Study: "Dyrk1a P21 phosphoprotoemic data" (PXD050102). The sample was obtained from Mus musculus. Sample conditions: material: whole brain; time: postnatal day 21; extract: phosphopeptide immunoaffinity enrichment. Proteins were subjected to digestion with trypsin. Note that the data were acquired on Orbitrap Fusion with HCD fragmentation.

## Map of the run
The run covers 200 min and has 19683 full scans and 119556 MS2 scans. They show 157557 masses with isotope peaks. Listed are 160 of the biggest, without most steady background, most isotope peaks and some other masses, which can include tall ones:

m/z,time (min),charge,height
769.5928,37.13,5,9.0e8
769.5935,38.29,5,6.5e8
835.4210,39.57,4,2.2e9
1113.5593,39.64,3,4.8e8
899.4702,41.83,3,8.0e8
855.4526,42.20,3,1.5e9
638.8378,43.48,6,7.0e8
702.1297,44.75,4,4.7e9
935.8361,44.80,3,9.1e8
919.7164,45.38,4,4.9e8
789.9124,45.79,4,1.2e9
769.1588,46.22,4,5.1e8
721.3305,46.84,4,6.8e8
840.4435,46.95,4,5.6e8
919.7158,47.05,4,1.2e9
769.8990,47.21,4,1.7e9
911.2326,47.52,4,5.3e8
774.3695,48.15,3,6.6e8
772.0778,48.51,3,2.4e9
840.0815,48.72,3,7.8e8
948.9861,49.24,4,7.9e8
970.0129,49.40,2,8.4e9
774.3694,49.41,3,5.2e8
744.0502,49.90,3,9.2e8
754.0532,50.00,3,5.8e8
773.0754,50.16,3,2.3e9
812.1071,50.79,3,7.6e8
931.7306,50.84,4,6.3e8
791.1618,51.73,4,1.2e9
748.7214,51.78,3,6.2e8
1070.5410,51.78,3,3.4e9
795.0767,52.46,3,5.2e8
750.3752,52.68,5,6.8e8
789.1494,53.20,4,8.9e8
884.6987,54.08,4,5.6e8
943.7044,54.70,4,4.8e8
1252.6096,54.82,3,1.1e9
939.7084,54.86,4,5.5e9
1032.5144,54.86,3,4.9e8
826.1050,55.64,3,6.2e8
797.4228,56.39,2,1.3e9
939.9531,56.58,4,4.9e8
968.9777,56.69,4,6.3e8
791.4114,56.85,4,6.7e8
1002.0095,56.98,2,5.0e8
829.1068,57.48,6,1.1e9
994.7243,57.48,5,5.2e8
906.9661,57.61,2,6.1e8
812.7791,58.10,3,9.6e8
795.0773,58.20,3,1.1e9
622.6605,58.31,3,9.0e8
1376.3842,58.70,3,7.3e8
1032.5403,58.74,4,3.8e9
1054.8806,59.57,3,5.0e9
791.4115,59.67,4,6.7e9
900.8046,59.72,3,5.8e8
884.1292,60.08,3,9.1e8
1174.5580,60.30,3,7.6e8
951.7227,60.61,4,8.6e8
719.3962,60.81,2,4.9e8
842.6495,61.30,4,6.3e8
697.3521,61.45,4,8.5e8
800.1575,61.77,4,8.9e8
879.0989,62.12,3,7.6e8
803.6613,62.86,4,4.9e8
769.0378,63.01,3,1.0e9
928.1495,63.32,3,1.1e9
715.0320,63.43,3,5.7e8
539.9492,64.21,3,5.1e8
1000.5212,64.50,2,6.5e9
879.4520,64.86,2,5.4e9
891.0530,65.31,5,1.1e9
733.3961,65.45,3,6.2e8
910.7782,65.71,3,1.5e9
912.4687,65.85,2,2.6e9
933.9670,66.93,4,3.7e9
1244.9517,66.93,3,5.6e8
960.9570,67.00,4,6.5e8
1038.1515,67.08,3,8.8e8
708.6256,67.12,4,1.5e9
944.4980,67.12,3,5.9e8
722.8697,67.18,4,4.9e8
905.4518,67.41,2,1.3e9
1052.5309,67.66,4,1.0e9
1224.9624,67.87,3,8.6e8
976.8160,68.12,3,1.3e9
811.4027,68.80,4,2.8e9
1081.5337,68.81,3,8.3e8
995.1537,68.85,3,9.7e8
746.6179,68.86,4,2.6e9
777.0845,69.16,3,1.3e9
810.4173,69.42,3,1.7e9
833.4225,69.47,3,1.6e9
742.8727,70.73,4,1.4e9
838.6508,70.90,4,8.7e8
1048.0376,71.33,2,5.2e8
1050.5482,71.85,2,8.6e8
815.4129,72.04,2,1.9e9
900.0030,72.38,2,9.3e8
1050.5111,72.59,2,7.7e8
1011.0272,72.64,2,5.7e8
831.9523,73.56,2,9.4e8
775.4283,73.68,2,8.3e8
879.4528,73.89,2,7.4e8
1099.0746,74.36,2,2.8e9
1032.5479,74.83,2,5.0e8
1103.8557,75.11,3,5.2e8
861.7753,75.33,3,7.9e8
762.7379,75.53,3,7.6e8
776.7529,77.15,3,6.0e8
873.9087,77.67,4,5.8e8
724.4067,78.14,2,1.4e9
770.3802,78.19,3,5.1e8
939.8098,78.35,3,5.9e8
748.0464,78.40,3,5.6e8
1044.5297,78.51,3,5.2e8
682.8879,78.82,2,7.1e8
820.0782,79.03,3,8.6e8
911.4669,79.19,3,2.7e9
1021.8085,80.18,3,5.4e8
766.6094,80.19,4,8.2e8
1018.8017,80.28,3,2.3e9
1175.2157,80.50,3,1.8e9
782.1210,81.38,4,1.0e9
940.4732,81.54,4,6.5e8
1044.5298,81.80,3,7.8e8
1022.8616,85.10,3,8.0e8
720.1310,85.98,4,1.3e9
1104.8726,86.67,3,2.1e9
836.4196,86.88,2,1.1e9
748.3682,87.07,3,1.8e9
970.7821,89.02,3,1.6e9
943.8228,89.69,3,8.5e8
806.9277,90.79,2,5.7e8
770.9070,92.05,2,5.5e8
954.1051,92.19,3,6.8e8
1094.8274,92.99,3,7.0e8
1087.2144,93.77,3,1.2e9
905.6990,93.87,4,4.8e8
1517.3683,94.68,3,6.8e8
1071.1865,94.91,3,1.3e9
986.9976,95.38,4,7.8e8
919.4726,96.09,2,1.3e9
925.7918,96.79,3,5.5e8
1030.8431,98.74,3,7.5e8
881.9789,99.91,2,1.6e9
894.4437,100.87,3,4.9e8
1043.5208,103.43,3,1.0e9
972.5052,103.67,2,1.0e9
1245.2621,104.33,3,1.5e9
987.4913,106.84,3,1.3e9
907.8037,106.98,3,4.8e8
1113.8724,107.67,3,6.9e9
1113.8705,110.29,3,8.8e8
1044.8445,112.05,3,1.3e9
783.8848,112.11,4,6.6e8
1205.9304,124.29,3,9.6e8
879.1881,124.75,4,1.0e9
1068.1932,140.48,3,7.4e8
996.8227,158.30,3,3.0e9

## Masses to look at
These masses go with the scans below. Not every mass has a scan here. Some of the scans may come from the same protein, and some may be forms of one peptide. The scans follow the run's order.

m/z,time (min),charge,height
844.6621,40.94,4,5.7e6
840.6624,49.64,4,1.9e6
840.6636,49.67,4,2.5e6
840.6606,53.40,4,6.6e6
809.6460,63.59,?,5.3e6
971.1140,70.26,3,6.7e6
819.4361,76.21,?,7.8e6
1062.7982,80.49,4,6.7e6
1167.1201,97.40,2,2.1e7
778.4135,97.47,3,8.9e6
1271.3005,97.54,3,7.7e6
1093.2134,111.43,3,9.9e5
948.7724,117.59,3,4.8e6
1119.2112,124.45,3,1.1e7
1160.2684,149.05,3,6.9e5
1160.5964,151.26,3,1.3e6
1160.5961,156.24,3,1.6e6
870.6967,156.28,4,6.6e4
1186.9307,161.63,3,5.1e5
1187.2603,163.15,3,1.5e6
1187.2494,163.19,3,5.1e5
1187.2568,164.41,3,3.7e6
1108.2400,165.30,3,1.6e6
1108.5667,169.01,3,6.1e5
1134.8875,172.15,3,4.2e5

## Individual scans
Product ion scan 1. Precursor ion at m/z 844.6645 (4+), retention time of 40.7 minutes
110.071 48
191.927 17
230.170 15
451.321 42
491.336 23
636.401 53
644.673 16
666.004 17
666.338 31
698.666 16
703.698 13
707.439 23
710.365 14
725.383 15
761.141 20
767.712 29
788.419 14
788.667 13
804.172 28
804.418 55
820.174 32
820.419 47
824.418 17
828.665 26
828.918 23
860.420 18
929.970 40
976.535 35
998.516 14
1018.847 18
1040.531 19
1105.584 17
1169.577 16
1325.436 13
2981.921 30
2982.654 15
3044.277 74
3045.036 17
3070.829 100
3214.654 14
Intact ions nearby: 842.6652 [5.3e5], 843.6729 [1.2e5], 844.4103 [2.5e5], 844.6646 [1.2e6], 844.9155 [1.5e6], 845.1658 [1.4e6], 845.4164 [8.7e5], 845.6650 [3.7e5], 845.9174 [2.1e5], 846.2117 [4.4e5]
Assigned peaks: 451.321 is y1, 636.401 is y3, 707.439 is y4, 1040.531 is y7, 1169.577 is y8, 710.365 is y10^2, 698.666 is b13^3, 976.535 is y7-CH4SO, 1105.584 is y8-CH4SO, 929.970 is b12-H3PO4^2, 998.516 is b13-H3PO4^2, 820.174 is precursor-H3PO4^4, 828.665 is precursor-CH4SO^4, 110.071 is Imm-H, 820.419 is precursor-H3PO4^4 M+1, 828.918 is precursor-CH4SO^4 M+1
Best match: (tmtpro)-K(tmtpro)M(ox)VSS(ph)EGSTESEHLEGM(ox)EAGQK(tmtpro) - 25% / (tmtpro)-K(tmtpro)M(ox)VS(ph)SEGSTESEHLEGM(ox)EAGQK(tmtpro) - 25% / (tmtpro)-K(tmtpro)M(ox)VSSEGS(ph)TESEHLEGM(ox)EAGQK(tmtpro) - 20% / (tmtpro)-K(tmtpro)M(ox)VSSEGSTES(ph)EHLEGM(ox)EAGQK(tmtpro) - 15%
These differ only in where the modification sits.

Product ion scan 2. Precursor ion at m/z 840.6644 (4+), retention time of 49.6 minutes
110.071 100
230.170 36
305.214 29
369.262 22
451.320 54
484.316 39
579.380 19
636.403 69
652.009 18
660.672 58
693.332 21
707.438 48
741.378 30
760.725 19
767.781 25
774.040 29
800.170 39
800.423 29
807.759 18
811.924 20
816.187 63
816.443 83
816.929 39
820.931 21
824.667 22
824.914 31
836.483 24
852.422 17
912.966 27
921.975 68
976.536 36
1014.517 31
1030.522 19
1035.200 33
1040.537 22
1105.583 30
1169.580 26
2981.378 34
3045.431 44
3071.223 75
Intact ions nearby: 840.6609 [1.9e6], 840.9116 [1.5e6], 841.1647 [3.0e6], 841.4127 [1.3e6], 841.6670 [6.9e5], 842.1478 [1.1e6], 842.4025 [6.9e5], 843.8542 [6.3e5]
Assigned peaks: 451.320 is y1, 579.380 is y2, 636.403 is y3, 707.438 is y4, 836.483 is y5, 1040.537 is y7, 1169.580 is y8, 369.262 is b1^2, 484.316 is b3^2, 693.332 is b13^3, 774.040 is b15^3, 976.536 is y7-CH4SO, 1105.583 is y8-CH4SO, 921.975 is b12-H3PO4^2, 824.667 is precursor-CH4SO^4, 110.071 is Imm-H, 305.214 is tag ion, 824.914 is precursor-CH4SO^4 M+1
Best match: (tmtpro)-K(tmtpro)MVSS(ph)EGSTESEHLEGM(ox)EAGQK(tmtpro) - 25% / (tmtpro)-K(tmtpro)MVS(ph)SEGSTESEHLEGM(ox)EAGQK(tmtpro) - 25% / (tmtpro)-K(tmtpro)MVSSEGS(ph)TESEHLEGM(ox)EAGQK(tmtpro) - 20% / (tmtpro)-K(tmtpro)MVSSEGSTES(ph)EHLEGM(ox)EAGQK(tmtpro) - 20%
These differ only in where the modification sits.

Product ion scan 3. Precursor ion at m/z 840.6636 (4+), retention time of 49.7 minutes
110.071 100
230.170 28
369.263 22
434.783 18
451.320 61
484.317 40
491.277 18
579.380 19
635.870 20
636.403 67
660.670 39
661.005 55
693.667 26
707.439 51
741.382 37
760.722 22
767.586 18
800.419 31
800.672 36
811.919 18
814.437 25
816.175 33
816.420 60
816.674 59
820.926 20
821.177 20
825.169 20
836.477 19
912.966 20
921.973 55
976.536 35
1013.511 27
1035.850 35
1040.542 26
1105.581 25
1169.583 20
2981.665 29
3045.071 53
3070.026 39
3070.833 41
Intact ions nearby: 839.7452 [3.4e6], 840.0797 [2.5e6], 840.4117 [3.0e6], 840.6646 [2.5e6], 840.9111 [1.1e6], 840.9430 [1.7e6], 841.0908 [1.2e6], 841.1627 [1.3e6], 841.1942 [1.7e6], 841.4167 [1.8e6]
Assigned peaks: 451.320 is y1, 579.380 is y2, 636.403 is y3, 707.439 is y4, 836.477 is y5, 1040.542 is y7, 1169.583 is y8, 369.263 is b1^2, 434.783 is b2^2, 484.317 is b3^2, 635.870 is b6^2, 976.536 is y7-CH4SO, 1105.581 is y8-CH4SO, 814.437 is b10-NH3^2, 921.973 is b12-H3PO4^2, 816.175 is precursor-H3PO4^4, 110.071 is Imm-H, 816.420 is precursor-H3PO4^4 M+1, 816.674 is precursor-H3PO4^4 M+2
Best match: (tmtpro)-K(tmtpro)MVSSEGSTES(ph)EHLEGM(ox)EAGQK(tmtpro) - 40% / (tmtpro)-K(tmtpro)MVSSEGS(ph)TESEHLEGM(ox)EAGQK(tmtpro) - 35% / (tmtpro)-K(tmtpro)MVSSEGST(ph)ESEHLEGM(ox)EAGQK(tmtpro) - 20%
These differ only in where the modification sits.

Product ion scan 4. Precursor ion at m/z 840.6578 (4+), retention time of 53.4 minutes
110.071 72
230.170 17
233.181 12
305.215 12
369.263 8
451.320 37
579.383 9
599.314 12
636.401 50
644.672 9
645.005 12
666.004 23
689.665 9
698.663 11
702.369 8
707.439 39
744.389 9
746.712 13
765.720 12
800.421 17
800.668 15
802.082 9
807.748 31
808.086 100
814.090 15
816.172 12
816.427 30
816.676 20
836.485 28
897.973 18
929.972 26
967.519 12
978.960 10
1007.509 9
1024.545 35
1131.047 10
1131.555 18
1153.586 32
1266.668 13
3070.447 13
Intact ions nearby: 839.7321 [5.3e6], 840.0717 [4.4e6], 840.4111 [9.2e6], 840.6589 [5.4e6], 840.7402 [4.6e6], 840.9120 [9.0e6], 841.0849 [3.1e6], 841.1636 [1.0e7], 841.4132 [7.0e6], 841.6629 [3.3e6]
Assigned peaks: 451.320 is y1, 579.383 is y2, 636.401 is y3, 707.439 is y4, 836.485 is y5, 967.519 is y6, 1024.545 is y7, 1153.586 is y8, 1266.668 is y9, 702.369 is y10^2, 369.263 is b1^2, 978.960 is b12^2, 698.663 is b13^3, 1007.509 is y7-NH3, 929.972 is b12-H3PO4^2, 816.172 is precursor-H3PO4^4, 110.071 is Imm-H, 305.215 is tag ion, 816.427 is precursor-H3PO4^4 M+1, 816.676 is precursor-H3PO4^4 M+2
Best match: (tmtpro)-K(tmtpro)M(ox)VS(ph)SEGSTESEHLEGMEAGQK(tmtpro) - 25% / (tmtpro)-K(tmtpro)M(ox)VSS(ph)EGSTESEHLEGMEAGQK(tmtpro) - 25% / (tmtpro)-K(tmtpro)M(ox)VSSEGS(ph)TESEHLEGMEAGQK(tmtpro) - 20% / (tmtpro)-K(tmtpro)M(ox)VSSEGSTES(ph)EHLEGMEAGQK(tmtpro) - 10%
These differ only in where the modification sits.

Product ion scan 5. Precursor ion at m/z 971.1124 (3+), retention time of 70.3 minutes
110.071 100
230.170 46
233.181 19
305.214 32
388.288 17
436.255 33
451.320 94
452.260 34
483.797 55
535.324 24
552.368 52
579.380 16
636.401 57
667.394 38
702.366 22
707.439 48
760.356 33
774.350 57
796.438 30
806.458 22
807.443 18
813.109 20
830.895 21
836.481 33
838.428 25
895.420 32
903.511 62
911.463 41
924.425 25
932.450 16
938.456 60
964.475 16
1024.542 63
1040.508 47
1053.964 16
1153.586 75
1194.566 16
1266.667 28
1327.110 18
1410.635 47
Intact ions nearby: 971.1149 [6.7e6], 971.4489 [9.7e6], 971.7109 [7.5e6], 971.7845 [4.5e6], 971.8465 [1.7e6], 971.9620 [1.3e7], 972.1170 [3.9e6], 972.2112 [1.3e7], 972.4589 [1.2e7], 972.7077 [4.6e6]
Assigned peaks: 451.320 is y1, 579.380 is y2, 636.401 is y3, 707.439 is y4, 836.481 is y5, 1024.542 is y7, 1153.586 is y8, 1266.667 is y9, 702.366 is y10^2, 436.255 is b1, 535.324 is b2, 838.428 is b5, 964.475 is b7-H3PO4, 1194.566 is b9-H3PO4, 1410.635 is b11-H3PO4, 774.350 is b12-H3PO4^2, 830.895 is b13-H3PO4^2, 895.420 is b14-H3PO4^2, 1053.964 is b17-H3PO4^2, 938.456 is precursor-H3PO4^3, 110.071 is Imm-H, 305.214 is tag ion
Best match: (tmtpro)-MVSSEGS(ph)TESEHLEGMEAGQK(tmtpro) - 60% / (tmtpro)-MVSSEGST(ph)ESEHLEGMEAGQK(tmtpro) - 10% / (tmtpro)-MVSS(ph)EGSTESEHLEGMEAGQK(tmtpro) - 10% / (tmtpro)-MVS(ph)SEGSTESEHLEGMEAGQK(tmtpro) - 10%
These differ only in where the modification sits.

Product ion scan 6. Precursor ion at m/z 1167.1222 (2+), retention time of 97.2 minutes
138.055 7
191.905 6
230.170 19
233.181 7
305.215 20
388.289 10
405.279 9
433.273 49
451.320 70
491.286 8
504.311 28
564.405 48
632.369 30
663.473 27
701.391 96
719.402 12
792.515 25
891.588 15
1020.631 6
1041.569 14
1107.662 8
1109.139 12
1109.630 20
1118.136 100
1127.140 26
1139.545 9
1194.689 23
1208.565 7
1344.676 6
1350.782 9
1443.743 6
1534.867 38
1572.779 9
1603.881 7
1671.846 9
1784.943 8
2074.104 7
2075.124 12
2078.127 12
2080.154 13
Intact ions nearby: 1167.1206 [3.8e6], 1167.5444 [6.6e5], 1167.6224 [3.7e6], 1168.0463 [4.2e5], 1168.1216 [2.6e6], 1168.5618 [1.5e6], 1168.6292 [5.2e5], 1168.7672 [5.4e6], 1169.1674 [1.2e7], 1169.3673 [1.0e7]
Assigned peaks: 451.320 is y1, 564.405 is y2, 663.473 is y3, 792.515 is y4, 891.588 is y5, 1020.631 is y6, 1107.662 is y7, 1194.689 is y8, 1350.782 is y10, 1534.867 is y12, 433.273 is b1, 504.311 is b2, 632.369 is b3, 1139.545 is b8, 1603.881 is y13-H3PO4, 701.391 is b4-H3PO4, 1041.569 is b8-H3PO4, 1208.565 is b9-H2O, 1344.676 is b11-H3PO4, 1443.743 is b12-H3PO4, 1572.779 is b13-H3PO4, 1671.846 is b14-H3PO4, 1784.943 is b15-H3PO4, 405.279 is a1, 1118.136 is precursor-H3PO4^2, 305.215 is tag ion
Best match: (tmtpro)-QAQS(ph)PSGVSSEVEVLK(tmtpro) - 75% / (tmtpro)-QAQSPS(ph)GVSSEVEVLK(tmtpro) - 25%
These differ only in where the modification sits.

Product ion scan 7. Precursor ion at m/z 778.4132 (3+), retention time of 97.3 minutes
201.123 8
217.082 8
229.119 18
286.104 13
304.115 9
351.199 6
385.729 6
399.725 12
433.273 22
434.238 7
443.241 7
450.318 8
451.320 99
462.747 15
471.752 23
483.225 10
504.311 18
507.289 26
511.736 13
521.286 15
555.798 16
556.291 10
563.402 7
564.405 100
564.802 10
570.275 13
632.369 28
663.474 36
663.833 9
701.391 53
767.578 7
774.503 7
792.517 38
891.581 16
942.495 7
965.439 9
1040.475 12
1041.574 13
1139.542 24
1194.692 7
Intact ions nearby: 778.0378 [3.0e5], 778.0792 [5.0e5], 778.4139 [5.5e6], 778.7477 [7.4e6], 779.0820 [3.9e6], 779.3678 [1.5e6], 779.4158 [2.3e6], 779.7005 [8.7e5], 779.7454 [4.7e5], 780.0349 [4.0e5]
Assigned peaks: 451.320 is y1, 564.405 is y2, 663.474 is y3, 792.517 is y4, 891.581 is y5, 1194.692 is y8, 433.273 is b1, 504.311 is b2, 632.369 is b3, 1040.475 is b7, 1139.542 is b8, 774.503 is y4-H2O, 701.391 is b4-H3PO4, 965.439 is b6-H2O, 942.495 is b7-H3PO4, 1041.574 is b8-H3PO4, 201.123 is int. EV-CO, 217.082 is int. SE, 229.119 is int. EV, 286.104 is int. SSE-H2O, 304.115 is int. SSE
Best match: (tmtpro)-QAQS(ph)PSGVSSEVEVLK(tmtpro) - 99%

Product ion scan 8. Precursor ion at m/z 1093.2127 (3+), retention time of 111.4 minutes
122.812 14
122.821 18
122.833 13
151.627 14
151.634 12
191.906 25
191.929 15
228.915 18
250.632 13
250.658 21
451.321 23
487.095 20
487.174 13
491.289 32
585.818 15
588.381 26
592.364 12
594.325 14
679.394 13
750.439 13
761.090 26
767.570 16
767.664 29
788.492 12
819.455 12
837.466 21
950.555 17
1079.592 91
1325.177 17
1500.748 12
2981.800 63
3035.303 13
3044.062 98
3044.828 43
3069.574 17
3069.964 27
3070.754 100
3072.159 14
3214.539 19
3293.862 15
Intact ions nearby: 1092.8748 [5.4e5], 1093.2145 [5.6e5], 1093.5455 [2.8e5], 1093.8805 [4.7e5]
Assigned peaks: 451.321 is y1, 588.381 is y2, 788.492 is y4, 592.364 is b3, 679.394 is b4, 750.439 is b5, 837.466 is b6, 950.555 is b7, 1079.592 is b8, 594.325 is y8-H3PO4^2, 819.455 is b6-H2O
Best match: (tmtpro)-SSLSASLEPDSLGLGSANSS(ph)QDSLHK(tmtpro) selected as M+2 - 40% / (tmtpro)-SSLSASLEPDSLGLGSANS(ph)SQDSLHK(tmtpro) selected as M+2 - 20% / (tmtpro)-SSLSASLEPDS(ph)LGLGSANSSQDSLHK(tmtpro) selected as M+2 - 15% / (tmtpro)-SSLSASLEPDSLGLGS(ph)ANSSQDSLHK(tmtpro) selected as M+2 - 10%
These differ only in where the modification sits.

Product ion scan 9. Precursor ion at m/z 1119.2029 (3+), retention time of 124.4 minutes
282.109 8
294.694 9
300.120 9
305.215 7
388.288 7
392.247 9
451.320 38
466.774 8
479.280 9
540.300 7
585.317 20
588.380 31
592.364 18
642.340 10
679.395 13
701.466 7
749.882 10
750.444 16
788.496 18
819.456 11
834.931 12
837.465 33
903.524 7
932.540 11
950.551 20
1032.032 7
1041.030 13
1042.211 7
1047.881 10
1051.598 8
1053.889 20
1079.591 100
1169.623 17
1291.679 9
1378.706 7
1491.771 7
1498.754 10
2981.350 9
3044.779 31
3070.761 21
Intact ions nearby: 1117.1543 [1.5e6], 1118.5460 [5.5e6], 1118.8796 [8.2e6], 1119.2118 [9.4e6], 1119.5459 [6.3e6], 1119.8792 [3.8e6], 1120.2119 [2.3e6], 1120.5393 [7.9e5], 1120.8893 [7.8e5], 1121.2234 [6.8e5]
Assigned peaks: 451.320 is y1, 588.380 is y2, 294.694 is y2^2, 701.466 is y3, 788.496 is y4, 903.524 is y5, 392.247 is b1, 479.280 is b2, 592.364 is b3, 679.395 is b4, 837.465 is b6, 950.551 is b7, 1079.591 is b8, 1291.679 is b10, 1378.706 is b11, 819.456 is b6-H2O, 932.540 is b7-H2O, 1051.598 is a8, 282.109 is int. PDS-H2O, 300.120 is int. PDS, 305.215 is tag ion
Best match: (tmtpro)-SSLSASLEPDSLGLGS(ph)ANSS(ph)QDSLHK(tmtpro) - 35% / (tmtpro)-SSLSASLEPDSLGLGS(ph)ANS(ph)SQDSLHK(tmtpro) - 35% / (tmtpro)-SSLSASLEPDSLGLGSANS(ph)S(ph)QDSLHK(tmtpro) - 30%
These differ only in where the modification sits.

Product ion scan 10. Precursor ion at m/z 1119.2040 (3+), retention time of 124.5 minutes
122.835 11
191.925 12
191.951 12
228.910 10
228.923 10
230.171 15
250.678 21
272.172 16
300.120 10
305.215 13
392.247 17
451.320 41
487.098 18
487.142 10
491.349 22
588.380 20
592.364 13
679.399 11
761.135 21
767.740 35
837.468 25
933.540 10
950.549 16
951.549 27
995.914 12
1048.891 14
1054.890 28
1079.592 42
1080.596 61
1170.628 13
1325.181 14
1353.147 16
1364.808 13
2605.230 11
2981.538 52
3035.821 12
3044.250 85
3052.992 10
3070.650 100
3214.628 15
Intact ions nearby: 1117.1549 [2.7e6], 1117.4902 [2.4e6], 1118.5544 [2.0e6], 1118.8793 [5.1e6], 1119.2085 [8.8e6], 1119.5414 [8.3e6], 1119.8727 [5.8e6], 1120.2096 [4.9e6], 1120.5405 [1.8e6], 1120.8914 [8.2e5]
Assigned peaks: 451.320 is y1, 588.380 is y2, 392.247 is b1, 592.364 is b3, 679.399 is b4, 837.468 is b6, 950.549 is b7, 1079.592 is b8, 305.215 is tag ion
Best match: (tmtpro)-SSLSASLEPDS(ph)LGLGSANSSQDS(ph)LHK(tmtpro) - 15% / (tmtpro)-SSLSASLEPDSLGLGSANSS(ph)QDS(ph)LHK(tmtpro) - 10% / (tmtpro)-SSLSASLEPDSLGLGS(ph)ANSSQDS(ph)LHK(tmtpro) - 10% / (tmtpro)-SSLSASLEPDSLGLGSANS(ph)SQDS(ph)LHK(tmtpro) - 10%
These differ only in where the modification sits.

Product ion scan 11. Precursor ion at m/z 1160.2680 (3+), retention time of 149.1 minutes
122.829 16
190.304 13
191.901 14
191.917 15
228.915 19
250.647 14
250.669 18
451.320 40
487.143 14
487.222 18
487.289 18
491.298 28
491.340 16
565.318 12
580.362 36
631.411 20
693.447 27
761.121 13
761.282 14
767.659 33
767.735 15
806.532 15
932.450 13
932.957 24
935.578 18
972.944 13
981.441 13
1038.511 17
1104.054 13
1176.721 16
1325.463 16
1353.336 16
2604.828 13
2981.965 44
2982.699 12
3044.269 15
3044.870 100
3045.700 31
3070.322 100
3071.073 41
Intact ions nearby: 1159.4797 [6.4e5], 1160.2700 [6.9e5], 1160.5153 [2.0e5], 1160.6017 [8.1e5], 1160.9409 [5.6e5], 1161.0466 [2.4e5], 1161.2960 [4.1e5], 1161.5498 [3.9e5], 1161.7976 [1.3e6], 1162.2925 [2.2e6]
Assigned peaks: 451.320 is y1, 580.362 is y2, 693.447 is y3, 806.532 is y4, 935.578 is y5, 1176.721 is y7, 981.441 is b15^2, 565.318 is b8-H3PO4^2, 932.450 is b15-H3PO4^2, 932.957 is b15-H3PO4^2 M+1
Best match: (tmtpro)-RLSNGS(ph)IDSTDDTSQIVELQELLEK(tmtpro) - 50% / (tmtpro)-RLS(ph)NGSIDSTDDTSQIVELQELLEK(tmtpro) - 30%
These differ only in where the modification sits.

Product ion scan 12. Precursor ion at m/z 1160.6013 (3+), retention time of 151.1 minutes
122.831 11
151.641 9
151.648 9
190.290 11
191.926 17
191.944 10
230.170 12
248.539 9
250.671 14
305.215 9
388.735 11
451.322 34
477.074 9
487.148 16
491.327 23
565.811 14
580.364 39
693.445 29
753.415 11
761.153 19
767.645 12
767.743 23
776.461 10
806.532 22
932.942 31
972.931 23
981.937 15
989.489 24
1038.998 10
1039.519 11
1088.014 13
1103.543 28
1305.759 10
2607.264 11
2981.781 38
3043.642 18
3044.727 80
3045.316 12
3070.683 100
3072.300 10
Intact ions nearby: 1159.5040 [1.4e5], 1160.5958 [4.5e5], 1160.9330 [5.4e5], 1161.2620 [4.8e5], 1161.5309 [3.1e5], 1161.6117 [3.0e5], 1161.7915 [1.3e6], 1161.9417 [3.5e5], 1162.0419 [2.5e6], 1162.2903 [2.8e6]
Assigned peaks: 451.322 is y1, 580.364 is y2, 693.445 is y3, 806.532 is y4, 1305.759 is y8, 981.937 is b15^2, 1088.014 is b17^2, 565.811 is b8-H3PO4^2, 932.942 is b15-H3PO4^2, 972.931 is b15-H2O^2, 989.489 is b16-H3PO4^2, 1103.543 is b18-H3PO4^2, 305.215 is tag ion
Best match: (tmtpro)-RLS(ph)N(deam)GSIDSTDDTSQIVELQELLEK(tmtpro) - 90%

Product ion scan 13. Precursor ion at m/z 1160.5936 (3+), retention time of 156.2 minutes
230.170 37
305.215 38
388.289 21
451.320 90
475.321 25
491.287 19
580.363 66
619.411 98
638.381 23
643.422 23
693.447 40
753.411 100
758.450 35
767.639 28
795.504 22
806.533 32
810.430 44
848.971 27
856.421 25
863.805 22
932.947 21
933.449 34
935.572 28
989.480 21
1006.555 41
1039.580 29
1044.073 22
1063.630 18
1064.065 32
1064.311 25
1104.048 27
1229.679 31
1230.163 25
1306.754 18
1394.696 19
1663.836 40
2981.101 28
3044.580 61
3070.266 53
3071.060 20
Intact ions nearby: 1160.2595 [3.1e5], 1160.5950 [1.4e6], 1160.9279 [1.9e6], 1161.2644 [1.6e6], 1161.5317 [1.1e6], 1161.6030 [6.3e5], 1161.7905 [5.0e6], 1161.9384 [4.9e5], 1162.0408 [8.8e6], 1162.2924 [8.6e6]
The same precursor as scan 12, but 5 min later. A modification may sit on another residue here, which would move the fragments between the two sites. The peaks in common include scan 12's y1, y2, y3 and y4.
Assigned peaks: 451.320 is y1, 580.363 is y2, 693.447 is y3, 806.533 is y4, 935.572 is y5, 1063.630 is y6, 643.422 is b3-H2O, 758.450 is b4-H2O, 932.947 is b15-H3PO4^2, 989.480 is b16-H3PO4^2, 305.215 is tag ion, 933.449 is b15-H3PO4^2 M+1
Best match: (tmtpro)-RLSN(deam)GSIDS(ph)TDDTSQIVELQELLEK(tmtpro) - 85%

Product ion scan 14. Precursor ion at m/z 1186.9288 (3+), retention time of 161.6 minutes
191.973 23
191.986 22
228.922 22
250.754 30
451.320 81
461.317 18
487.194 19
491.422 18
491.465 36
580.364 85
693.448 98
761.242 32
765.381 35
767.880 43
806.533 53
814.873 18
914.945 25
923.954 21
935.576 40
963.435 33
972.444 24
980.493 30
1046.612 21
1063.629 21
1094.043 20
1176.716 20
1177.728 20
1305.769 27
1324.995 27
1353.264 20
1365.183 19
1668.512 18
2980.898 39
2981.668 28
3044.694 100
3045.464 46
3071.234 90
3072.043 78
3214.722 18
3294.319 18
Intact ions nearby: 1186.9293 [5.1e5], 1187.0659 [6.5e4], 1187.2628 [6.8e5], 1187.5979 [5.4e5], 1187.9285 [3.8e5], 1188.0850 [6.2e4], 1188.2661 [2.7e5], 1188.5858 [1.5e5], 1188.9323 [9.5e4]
Assigned peaks: 451.320 is y1, 580.364 is y2, 693.448 is y3, 806.533 is y4, 935.576 is y5, 1063.629 is y6, 1176.716 is y7, 1305.769 is y8, 461.317 is b1, 1046.612 is y6-NH3, 972.444 is b15-H3PO4^2, 1177.728 is y7 M+1
Best match: (tmtpro)-RLSNGSIDS(ph)TDDTS(ph)QIVELQELLEK(tmtpro) - 10% / (tmtpro)-RLSNGSIDSTDDT(ph)S(ph)QIVELQELLEK(tmtpro) - 10% / (tmtpro)-RLS(ph)NGSIDS(ph)TDDTSQIVELQELLEK(tmtpro) - 5% / (tmtpro)-RLSNGS(ph)IDS(ph)TDDTSQIVELQELLEK(tmtpro) - 5%
These differ only in where the modification sits.

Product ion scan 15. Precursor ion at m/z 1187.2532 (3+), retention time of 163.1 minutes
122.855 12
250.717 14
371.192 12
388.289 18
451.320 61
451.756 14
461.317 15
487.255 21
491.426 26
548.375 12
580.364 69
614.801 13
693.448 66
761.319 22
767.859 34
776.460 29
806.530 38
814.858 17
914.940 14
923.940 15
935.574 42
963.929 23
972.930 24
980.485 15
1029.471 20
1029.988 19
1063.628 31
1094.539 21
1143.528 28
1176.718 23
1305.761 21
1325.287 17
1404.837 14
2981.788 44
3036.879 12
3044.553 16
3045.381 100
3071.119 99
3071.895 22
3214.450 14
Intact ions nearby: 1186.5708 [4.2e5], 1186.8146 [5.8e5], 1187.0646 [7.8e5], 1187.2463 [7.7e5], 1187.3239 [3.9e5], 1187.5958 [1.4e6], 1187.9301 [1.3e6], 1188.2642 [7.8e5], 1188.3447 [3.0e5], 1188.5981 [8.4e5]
Against scan 12, this peptide measures about 79.96 Da heavier. Shared peaks include that scan's y1, y2, y3, y4 and y8.
Assigned peaks: 451.320 is y1, 580.364 is y2, 693.448 is y3, 806.530 is y4, 935.574 is y5, 1063.628 is y6, 1176.718 is y7, 1305.761 is y8, 1404.837 is y9, 461.317 is b1, 614.801 is b8^2, 451.756 is b6-H3PO4^2, 814.858 is b12-H3PO4^2, 972.930 is b15-H3PO4^2, 1029.471 is b16-H3PO4^2, 1143.528 is b18-H3PO4^2, 371.192 is int. ELQ
Best match: (tmtpro)-RLS(ph)N(deam)GSIDS(ph)TDDTSQIVELQELLEK(tmtpro) - 90%

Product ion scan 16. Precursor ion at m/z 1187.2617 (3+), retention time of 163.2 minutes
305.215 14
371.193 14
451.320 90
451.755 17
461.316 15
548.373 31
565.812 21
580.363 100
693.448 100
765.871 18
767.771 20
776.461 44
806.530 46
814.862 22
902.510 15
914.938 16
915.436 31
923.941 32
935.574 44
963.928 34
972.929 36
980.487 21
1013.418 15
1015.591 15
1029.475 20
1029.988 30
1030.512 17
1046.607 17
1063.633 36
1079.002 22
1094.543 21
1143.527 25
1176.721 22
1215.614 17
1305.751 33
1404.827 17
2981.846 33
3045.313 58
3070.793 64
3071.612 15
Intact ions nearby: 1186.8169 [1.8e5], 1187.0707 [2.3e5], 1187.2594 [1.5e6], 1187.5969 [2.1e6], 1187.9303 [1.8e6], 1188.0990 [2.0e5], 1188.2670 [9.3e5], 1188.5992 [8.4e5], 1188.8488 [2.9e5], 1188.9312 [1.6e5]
Same precursor as scan 15 and at about the same time. A modification may sit on another residue here, which would move the fragments between the two sites. The peaks in common include scan 15's y2, y3, y4, y5, y6, y7, y8 and y9.
Assigned peaks: 451.320 is y1, 580.363 is y2, 693.448 is y3, 806.530 is y4, 935.574 is y5, 1063.633 is y6, 1176.721 is y7, 1305.751 is y8, 1404.827 is y9, 461.316 is b1, 1046.607 is y6-NH3, 902.510 is b6-H3PO4, 451.755 is b6-H3PO4^2, 1015.591 is b7-H3PO4, 565.812 is b8-H3PO4^2, 814.862 is b12-H2O^2, 972.929 is b15-H3PO4^2, 1029.475 is b16-H3PO4^2, 1079.002 is b17-H3PO4^2, 1143.527 is b18-H3PO4^2, 371.193 is int. ELQ, 305.215 is tag ion
Best match: (tmtpro)-RLS(ph)N(deam)GSIDSTDDT(ph)SQIVELQELLEK(tmtpro) - 90%

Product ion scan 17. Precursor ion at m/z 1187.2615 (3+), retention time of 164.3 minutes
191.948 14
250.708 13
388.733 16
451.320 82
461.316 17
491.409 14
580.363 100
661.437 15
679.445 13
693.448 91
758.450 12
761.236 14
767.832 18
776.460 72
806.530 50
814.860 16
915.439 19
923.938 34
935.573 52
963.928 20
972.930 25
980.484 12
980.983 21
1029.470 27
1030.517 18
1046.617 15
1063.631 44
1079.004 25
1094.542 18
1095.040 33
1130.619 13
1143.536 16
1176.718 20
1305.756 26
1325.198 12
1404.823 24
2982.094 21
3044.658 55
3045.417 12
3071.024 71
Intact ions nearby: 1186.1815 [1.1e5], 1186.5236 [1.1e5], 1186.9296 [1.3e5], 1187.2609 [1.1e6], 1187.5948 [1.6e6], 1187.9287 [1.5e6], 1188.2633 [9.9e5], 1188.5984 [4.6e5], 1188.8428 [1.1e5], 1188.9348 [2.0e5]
Same precursor as scan 16. A modification may sit on another residue here, which would move the fragments between the two sites. Shared peaks include that scan's y2, y3, y4, y5, y6, y7, y8 and y9.
Assigned peaks: 451.320 is y1, 580.363 is y2, 693.448 is y3, 806.530 is y4, 935.573 is y5, 1063.631 is y6, 1176.718 is y7, 1305.756 is y8, 1404.823 is y9, 461.316 is b1, 661.437 is b3, 776.460 is b4, 388.733 is b4^2, 758.450 is b4-H2O, 1130.619 is b8-H3PO4, 814.860 is b12-H2O^2, 972.930 is b15-H3PO4^2, 1029.470 is b16-H3PO4^2, 1079.004 is b17-H3PO4^2, 1143.536 is b18-H3PO4^2
Best match: (tmtpro)-RLSN(deam)GS(ph)IDSTDDT(ph)SQIVELQELLEK(tmtpro) - 90%

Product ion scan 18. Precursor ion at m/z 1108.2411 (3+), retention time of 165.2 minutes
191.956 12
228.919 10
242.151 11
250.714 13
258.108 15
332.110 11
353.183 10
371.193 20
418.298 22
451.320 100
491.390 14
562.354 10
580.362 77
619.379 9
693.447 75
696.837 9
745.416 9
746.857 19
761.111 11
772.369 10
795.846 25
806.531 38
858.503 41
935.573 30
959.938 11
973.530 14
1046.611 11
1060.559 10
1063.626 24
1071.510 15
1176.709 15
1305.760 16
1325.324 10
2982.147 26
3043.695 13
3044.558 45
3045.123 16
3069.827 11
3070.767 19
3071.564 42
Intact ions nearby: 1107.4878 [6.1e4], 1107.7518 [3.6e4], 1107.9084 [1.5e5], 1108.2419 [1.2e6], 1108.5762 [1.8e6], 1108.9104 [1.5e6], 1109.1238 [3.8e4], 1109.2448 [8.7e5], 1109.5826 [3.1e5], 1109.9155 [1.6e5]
Relative to scan 13, the neutral mass is about 157.06 Da lighter. Shared peaks include scan 13's y1, y2, y3, y4, y5 and y6.
Assigned peaks: 451.320 is y1, 580.362 is y2, 693.447 is y3, 806.531 is y4, 935.573 is y5, 1063.626 is y6, 1176.709 is y7, 1305.760 is y8, 418.298 is b1, 619.379 is b3, 1071.510 is b7, 562.354 is y2-H2O, 1046.611 is y6-NH3, 745.416 is b5-H3PO4, 858.503 is b6-H3PO4, 973.530 is b7-H3PO4, 1060.559 is b8-H3PO4, 242.151 is int. QI, 258.108 is int. QE, 332.110 is int. TDD, 353.183 is int. ELQ-H2O, 371.193 is int. ELQ
Best match: (tmtpro)-LSNGS(ph)IDSTDDTSQIVELQELLEK(tmtpro) - 95%

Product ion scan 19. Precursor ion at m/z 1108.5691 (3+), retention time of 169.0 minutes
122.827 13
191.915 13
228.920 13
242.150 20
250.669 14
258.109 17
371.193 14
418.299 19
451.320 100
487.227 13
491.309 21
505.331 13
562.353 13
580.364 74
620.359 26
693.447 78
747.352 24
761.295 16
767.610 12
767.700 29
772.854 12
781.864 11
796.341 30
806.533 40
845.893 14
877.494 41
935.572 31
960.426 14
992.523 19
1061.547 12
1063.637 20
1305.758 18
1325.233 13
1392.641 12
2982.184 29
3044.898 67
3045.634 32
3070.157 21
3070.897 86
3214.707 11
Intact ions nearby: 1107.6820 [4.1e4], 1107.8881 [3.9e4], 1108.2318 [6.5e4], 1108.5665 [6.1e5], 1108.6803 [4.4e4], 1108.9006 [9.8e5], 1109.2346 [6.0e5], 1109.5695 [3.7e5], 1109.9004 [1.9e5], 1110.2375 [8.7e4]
Relative to scan 18, the neutral mass is about 0.98 Da heavier. Shared peaks include that scan's b1, y1, y2, y3, y4, y5, y6 and y8. Shifted by that mass: that scan's b3 to 620.359.
Assigned peaks: 451.320 is y1, 580.364 is y2, 693.447 is y3, 806.533 is y4, 935.572 is y5, 1063.637 is y6, 1305.758 is y8, 418.299 is b1, 505.331 is b2, 620.359 is b3, 562.353 is y2-H2O, 1061.547 is b8-H3PO4, 1392.641 is b11-H3PO4, 242.150 is int. QI, 258.109 is int. QE, 371.193 is int. ELQ
Best match: (tmtpro)-LSN(deam)GS(ph)IDSTDDTSQIVELQELLEK(tmtpro) - 90%

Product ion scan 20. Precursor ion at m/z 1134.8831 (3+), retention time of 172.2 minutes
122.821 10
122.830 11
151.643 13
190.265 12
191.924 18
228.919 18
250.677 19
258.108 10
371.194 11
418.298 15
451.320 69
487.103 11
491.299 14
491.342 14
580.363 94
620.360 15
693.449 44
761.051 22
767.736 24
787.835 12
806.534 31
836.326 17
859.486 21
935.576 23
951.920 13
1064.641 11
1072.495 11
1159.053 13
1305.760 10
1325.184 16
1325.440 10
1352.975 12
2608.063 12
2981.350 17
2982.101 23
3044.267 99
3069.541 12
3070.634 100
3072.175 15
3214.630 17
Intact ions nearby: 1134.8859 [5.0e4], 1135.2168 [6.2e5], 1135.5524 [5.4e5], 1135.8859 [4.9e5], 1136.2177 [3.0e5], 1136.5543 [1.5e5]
Assigned peaks: 451.320 is y1, 580.363 is y2, 693.449 is y3, 806.534 is y4, 935.576 is y5, 1305.760 is y8, 418.298 is b1, 371.194 is int. ELQ
Best match: (tmtpro)-LSNGS(ph)IDS(ph)TDDTSQIVELQELLEK(tmtpro) - 15% / (tmtpro)-LS(ph)NGSIDS(ph)TDDTSQIVELQELLEK(tmtpro) - 10% / (tmtpro)-LSNGSIDS(ph)TDDTS(ph)QIVELQELLEK(tmtpro) - 10% / (tmtpro)-LSNGS(ph)IDSTDDTS(ph)QIVELQELLEK(tmtpro) - 5%
These differ only in where the modification sits.

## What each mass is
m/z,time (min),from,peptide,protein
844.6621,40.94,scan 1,(tmtpro)-K(tmtpro)M(ox)VSS(ph)EGSTESEHLEGM(ox)EAGQK(tmtpro) (only a guess),"Ppfia2, if the peptide is right"
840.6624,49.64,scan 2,(tmtpro)-K(tmtpro)MVSS(ph)EGSTESEHLEGM(ox)EAGQK(tmtpro) (site uncertain),Ppfia2
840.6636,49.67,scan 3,(tmtpro)-K(tmtpro)MVSSEGSTES(ph)EHLEGM(ox)EAGQK(tmtpro) (site uncertain),Ppfia2
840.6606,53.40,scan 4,(tmtpro)-K(tmtpro)M(ox)VS(ph)SEGSTESEHLEGMEAGQK(tmtpro) (only a guess),"Ppfia2, if the peptide is right"
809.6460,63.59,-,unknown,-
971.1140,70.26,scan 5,(tmtpro)-MVSSEGS(ph)TESEHLEGMEAGQK(tmtpro) (site uncertain),Ppfia2
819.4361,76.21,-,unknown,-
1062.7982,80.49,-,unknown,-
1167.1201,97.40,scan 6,(tmtpro)-QAQS(ph)PSGVSSEVEVLK(tmtpro) (site uncertain),Ppfia2
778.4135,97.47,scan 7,(tmtpro)-QAQS(ph)PSGVSSEVEVLK(tmtpro),Ppfia2
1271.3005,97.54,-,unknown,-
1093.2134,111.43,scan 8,(tmtpro)-SSLSASLEPDSLGLGSANSS(ph)QDSLHK(tmtpro) selected as M+2 (site uncertain),Ppfia2
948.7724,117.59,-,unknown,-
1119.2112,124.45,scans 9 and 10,(tmtpro)-SSLSASLEPDSLGLGS(ph)ANSS(ph)QDSLHK(tmtpro) (site uncertain),Ppfia2
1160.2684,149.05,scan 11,(tmtpro)-RLSNGS(ph)IDSTDDTSQIVELQELLEK(tmtpro) (only a guess),"Ppfia2, if the peptide is right"
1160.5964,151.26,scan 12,(tmtpro)-RLS(ph)N(deam)GSIDSTDDTSQIVELQELLEK(tmtpro),Ppfia2
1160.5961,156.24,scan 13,(tmtpro)-RLSN(deam)GSIDS(ph)TDDTSQIVELQELLEK(tmtpro),Ppfia2
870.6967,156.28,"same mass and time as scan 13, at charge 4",(tmtpro)-RLSN(deam)GSIDS(ph)TDDTSQIVELQELLEK(tmtpro),Ppfia2
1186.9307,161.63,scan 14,(tmtpro)-RLSNGSIDS(ph)TDDTS(ph)QIVELQELLEK(tmtpro) (only a guess),"Ppfia2, if the peptide is right"
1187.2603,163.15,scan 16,(tmtpro)-RLS(ph)N(deam)GSIDSTDDT(ph)SQIVELQELLEK(tmtpro),Ppfia2
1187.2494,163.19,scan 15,(tmtpro)-RLS(ph)N(deam)GSIDS(ph)TDDTSQIVELQELLEK(tmtpro),Ppfia2
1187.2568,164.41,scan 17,(tmtpro)-RLSN(deam)GS(ph)IDSTDDT(ph)SQIVELQELLEK(tmtpro),Ppfia2
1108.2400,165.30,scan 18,(tmtpro)-LSNGS(ph)IDSTDDTSQIVELQELLEK(tmtpro),Ppfia2
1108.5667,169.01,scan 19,(tmtpro)-LSN(deam)GS(ph)IDSTDDTSQIVELQELLEK(tmtpro),Ppfia2
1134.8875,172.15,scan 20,(tmtpro)-LSNGS(ph)IDS(ph)TDDTSQIVELQELLEK(tmtpro) (only a guess),"Ppfia2, if the peptide is right"

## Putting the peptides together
- Scans 2, 3, 5, 6, 7, 8, 9, 12, 13, 15, 16, 17, 18 and 19: 6 peptides of Liprin-alpha-2 (Ppfia2, Q8BSS9). These scans cover residues 160-175, 229-250, 255-279 and 798-823 of its 1257 residues. Scans 1, 4, 10, 11, 14 and 20 may belong here too.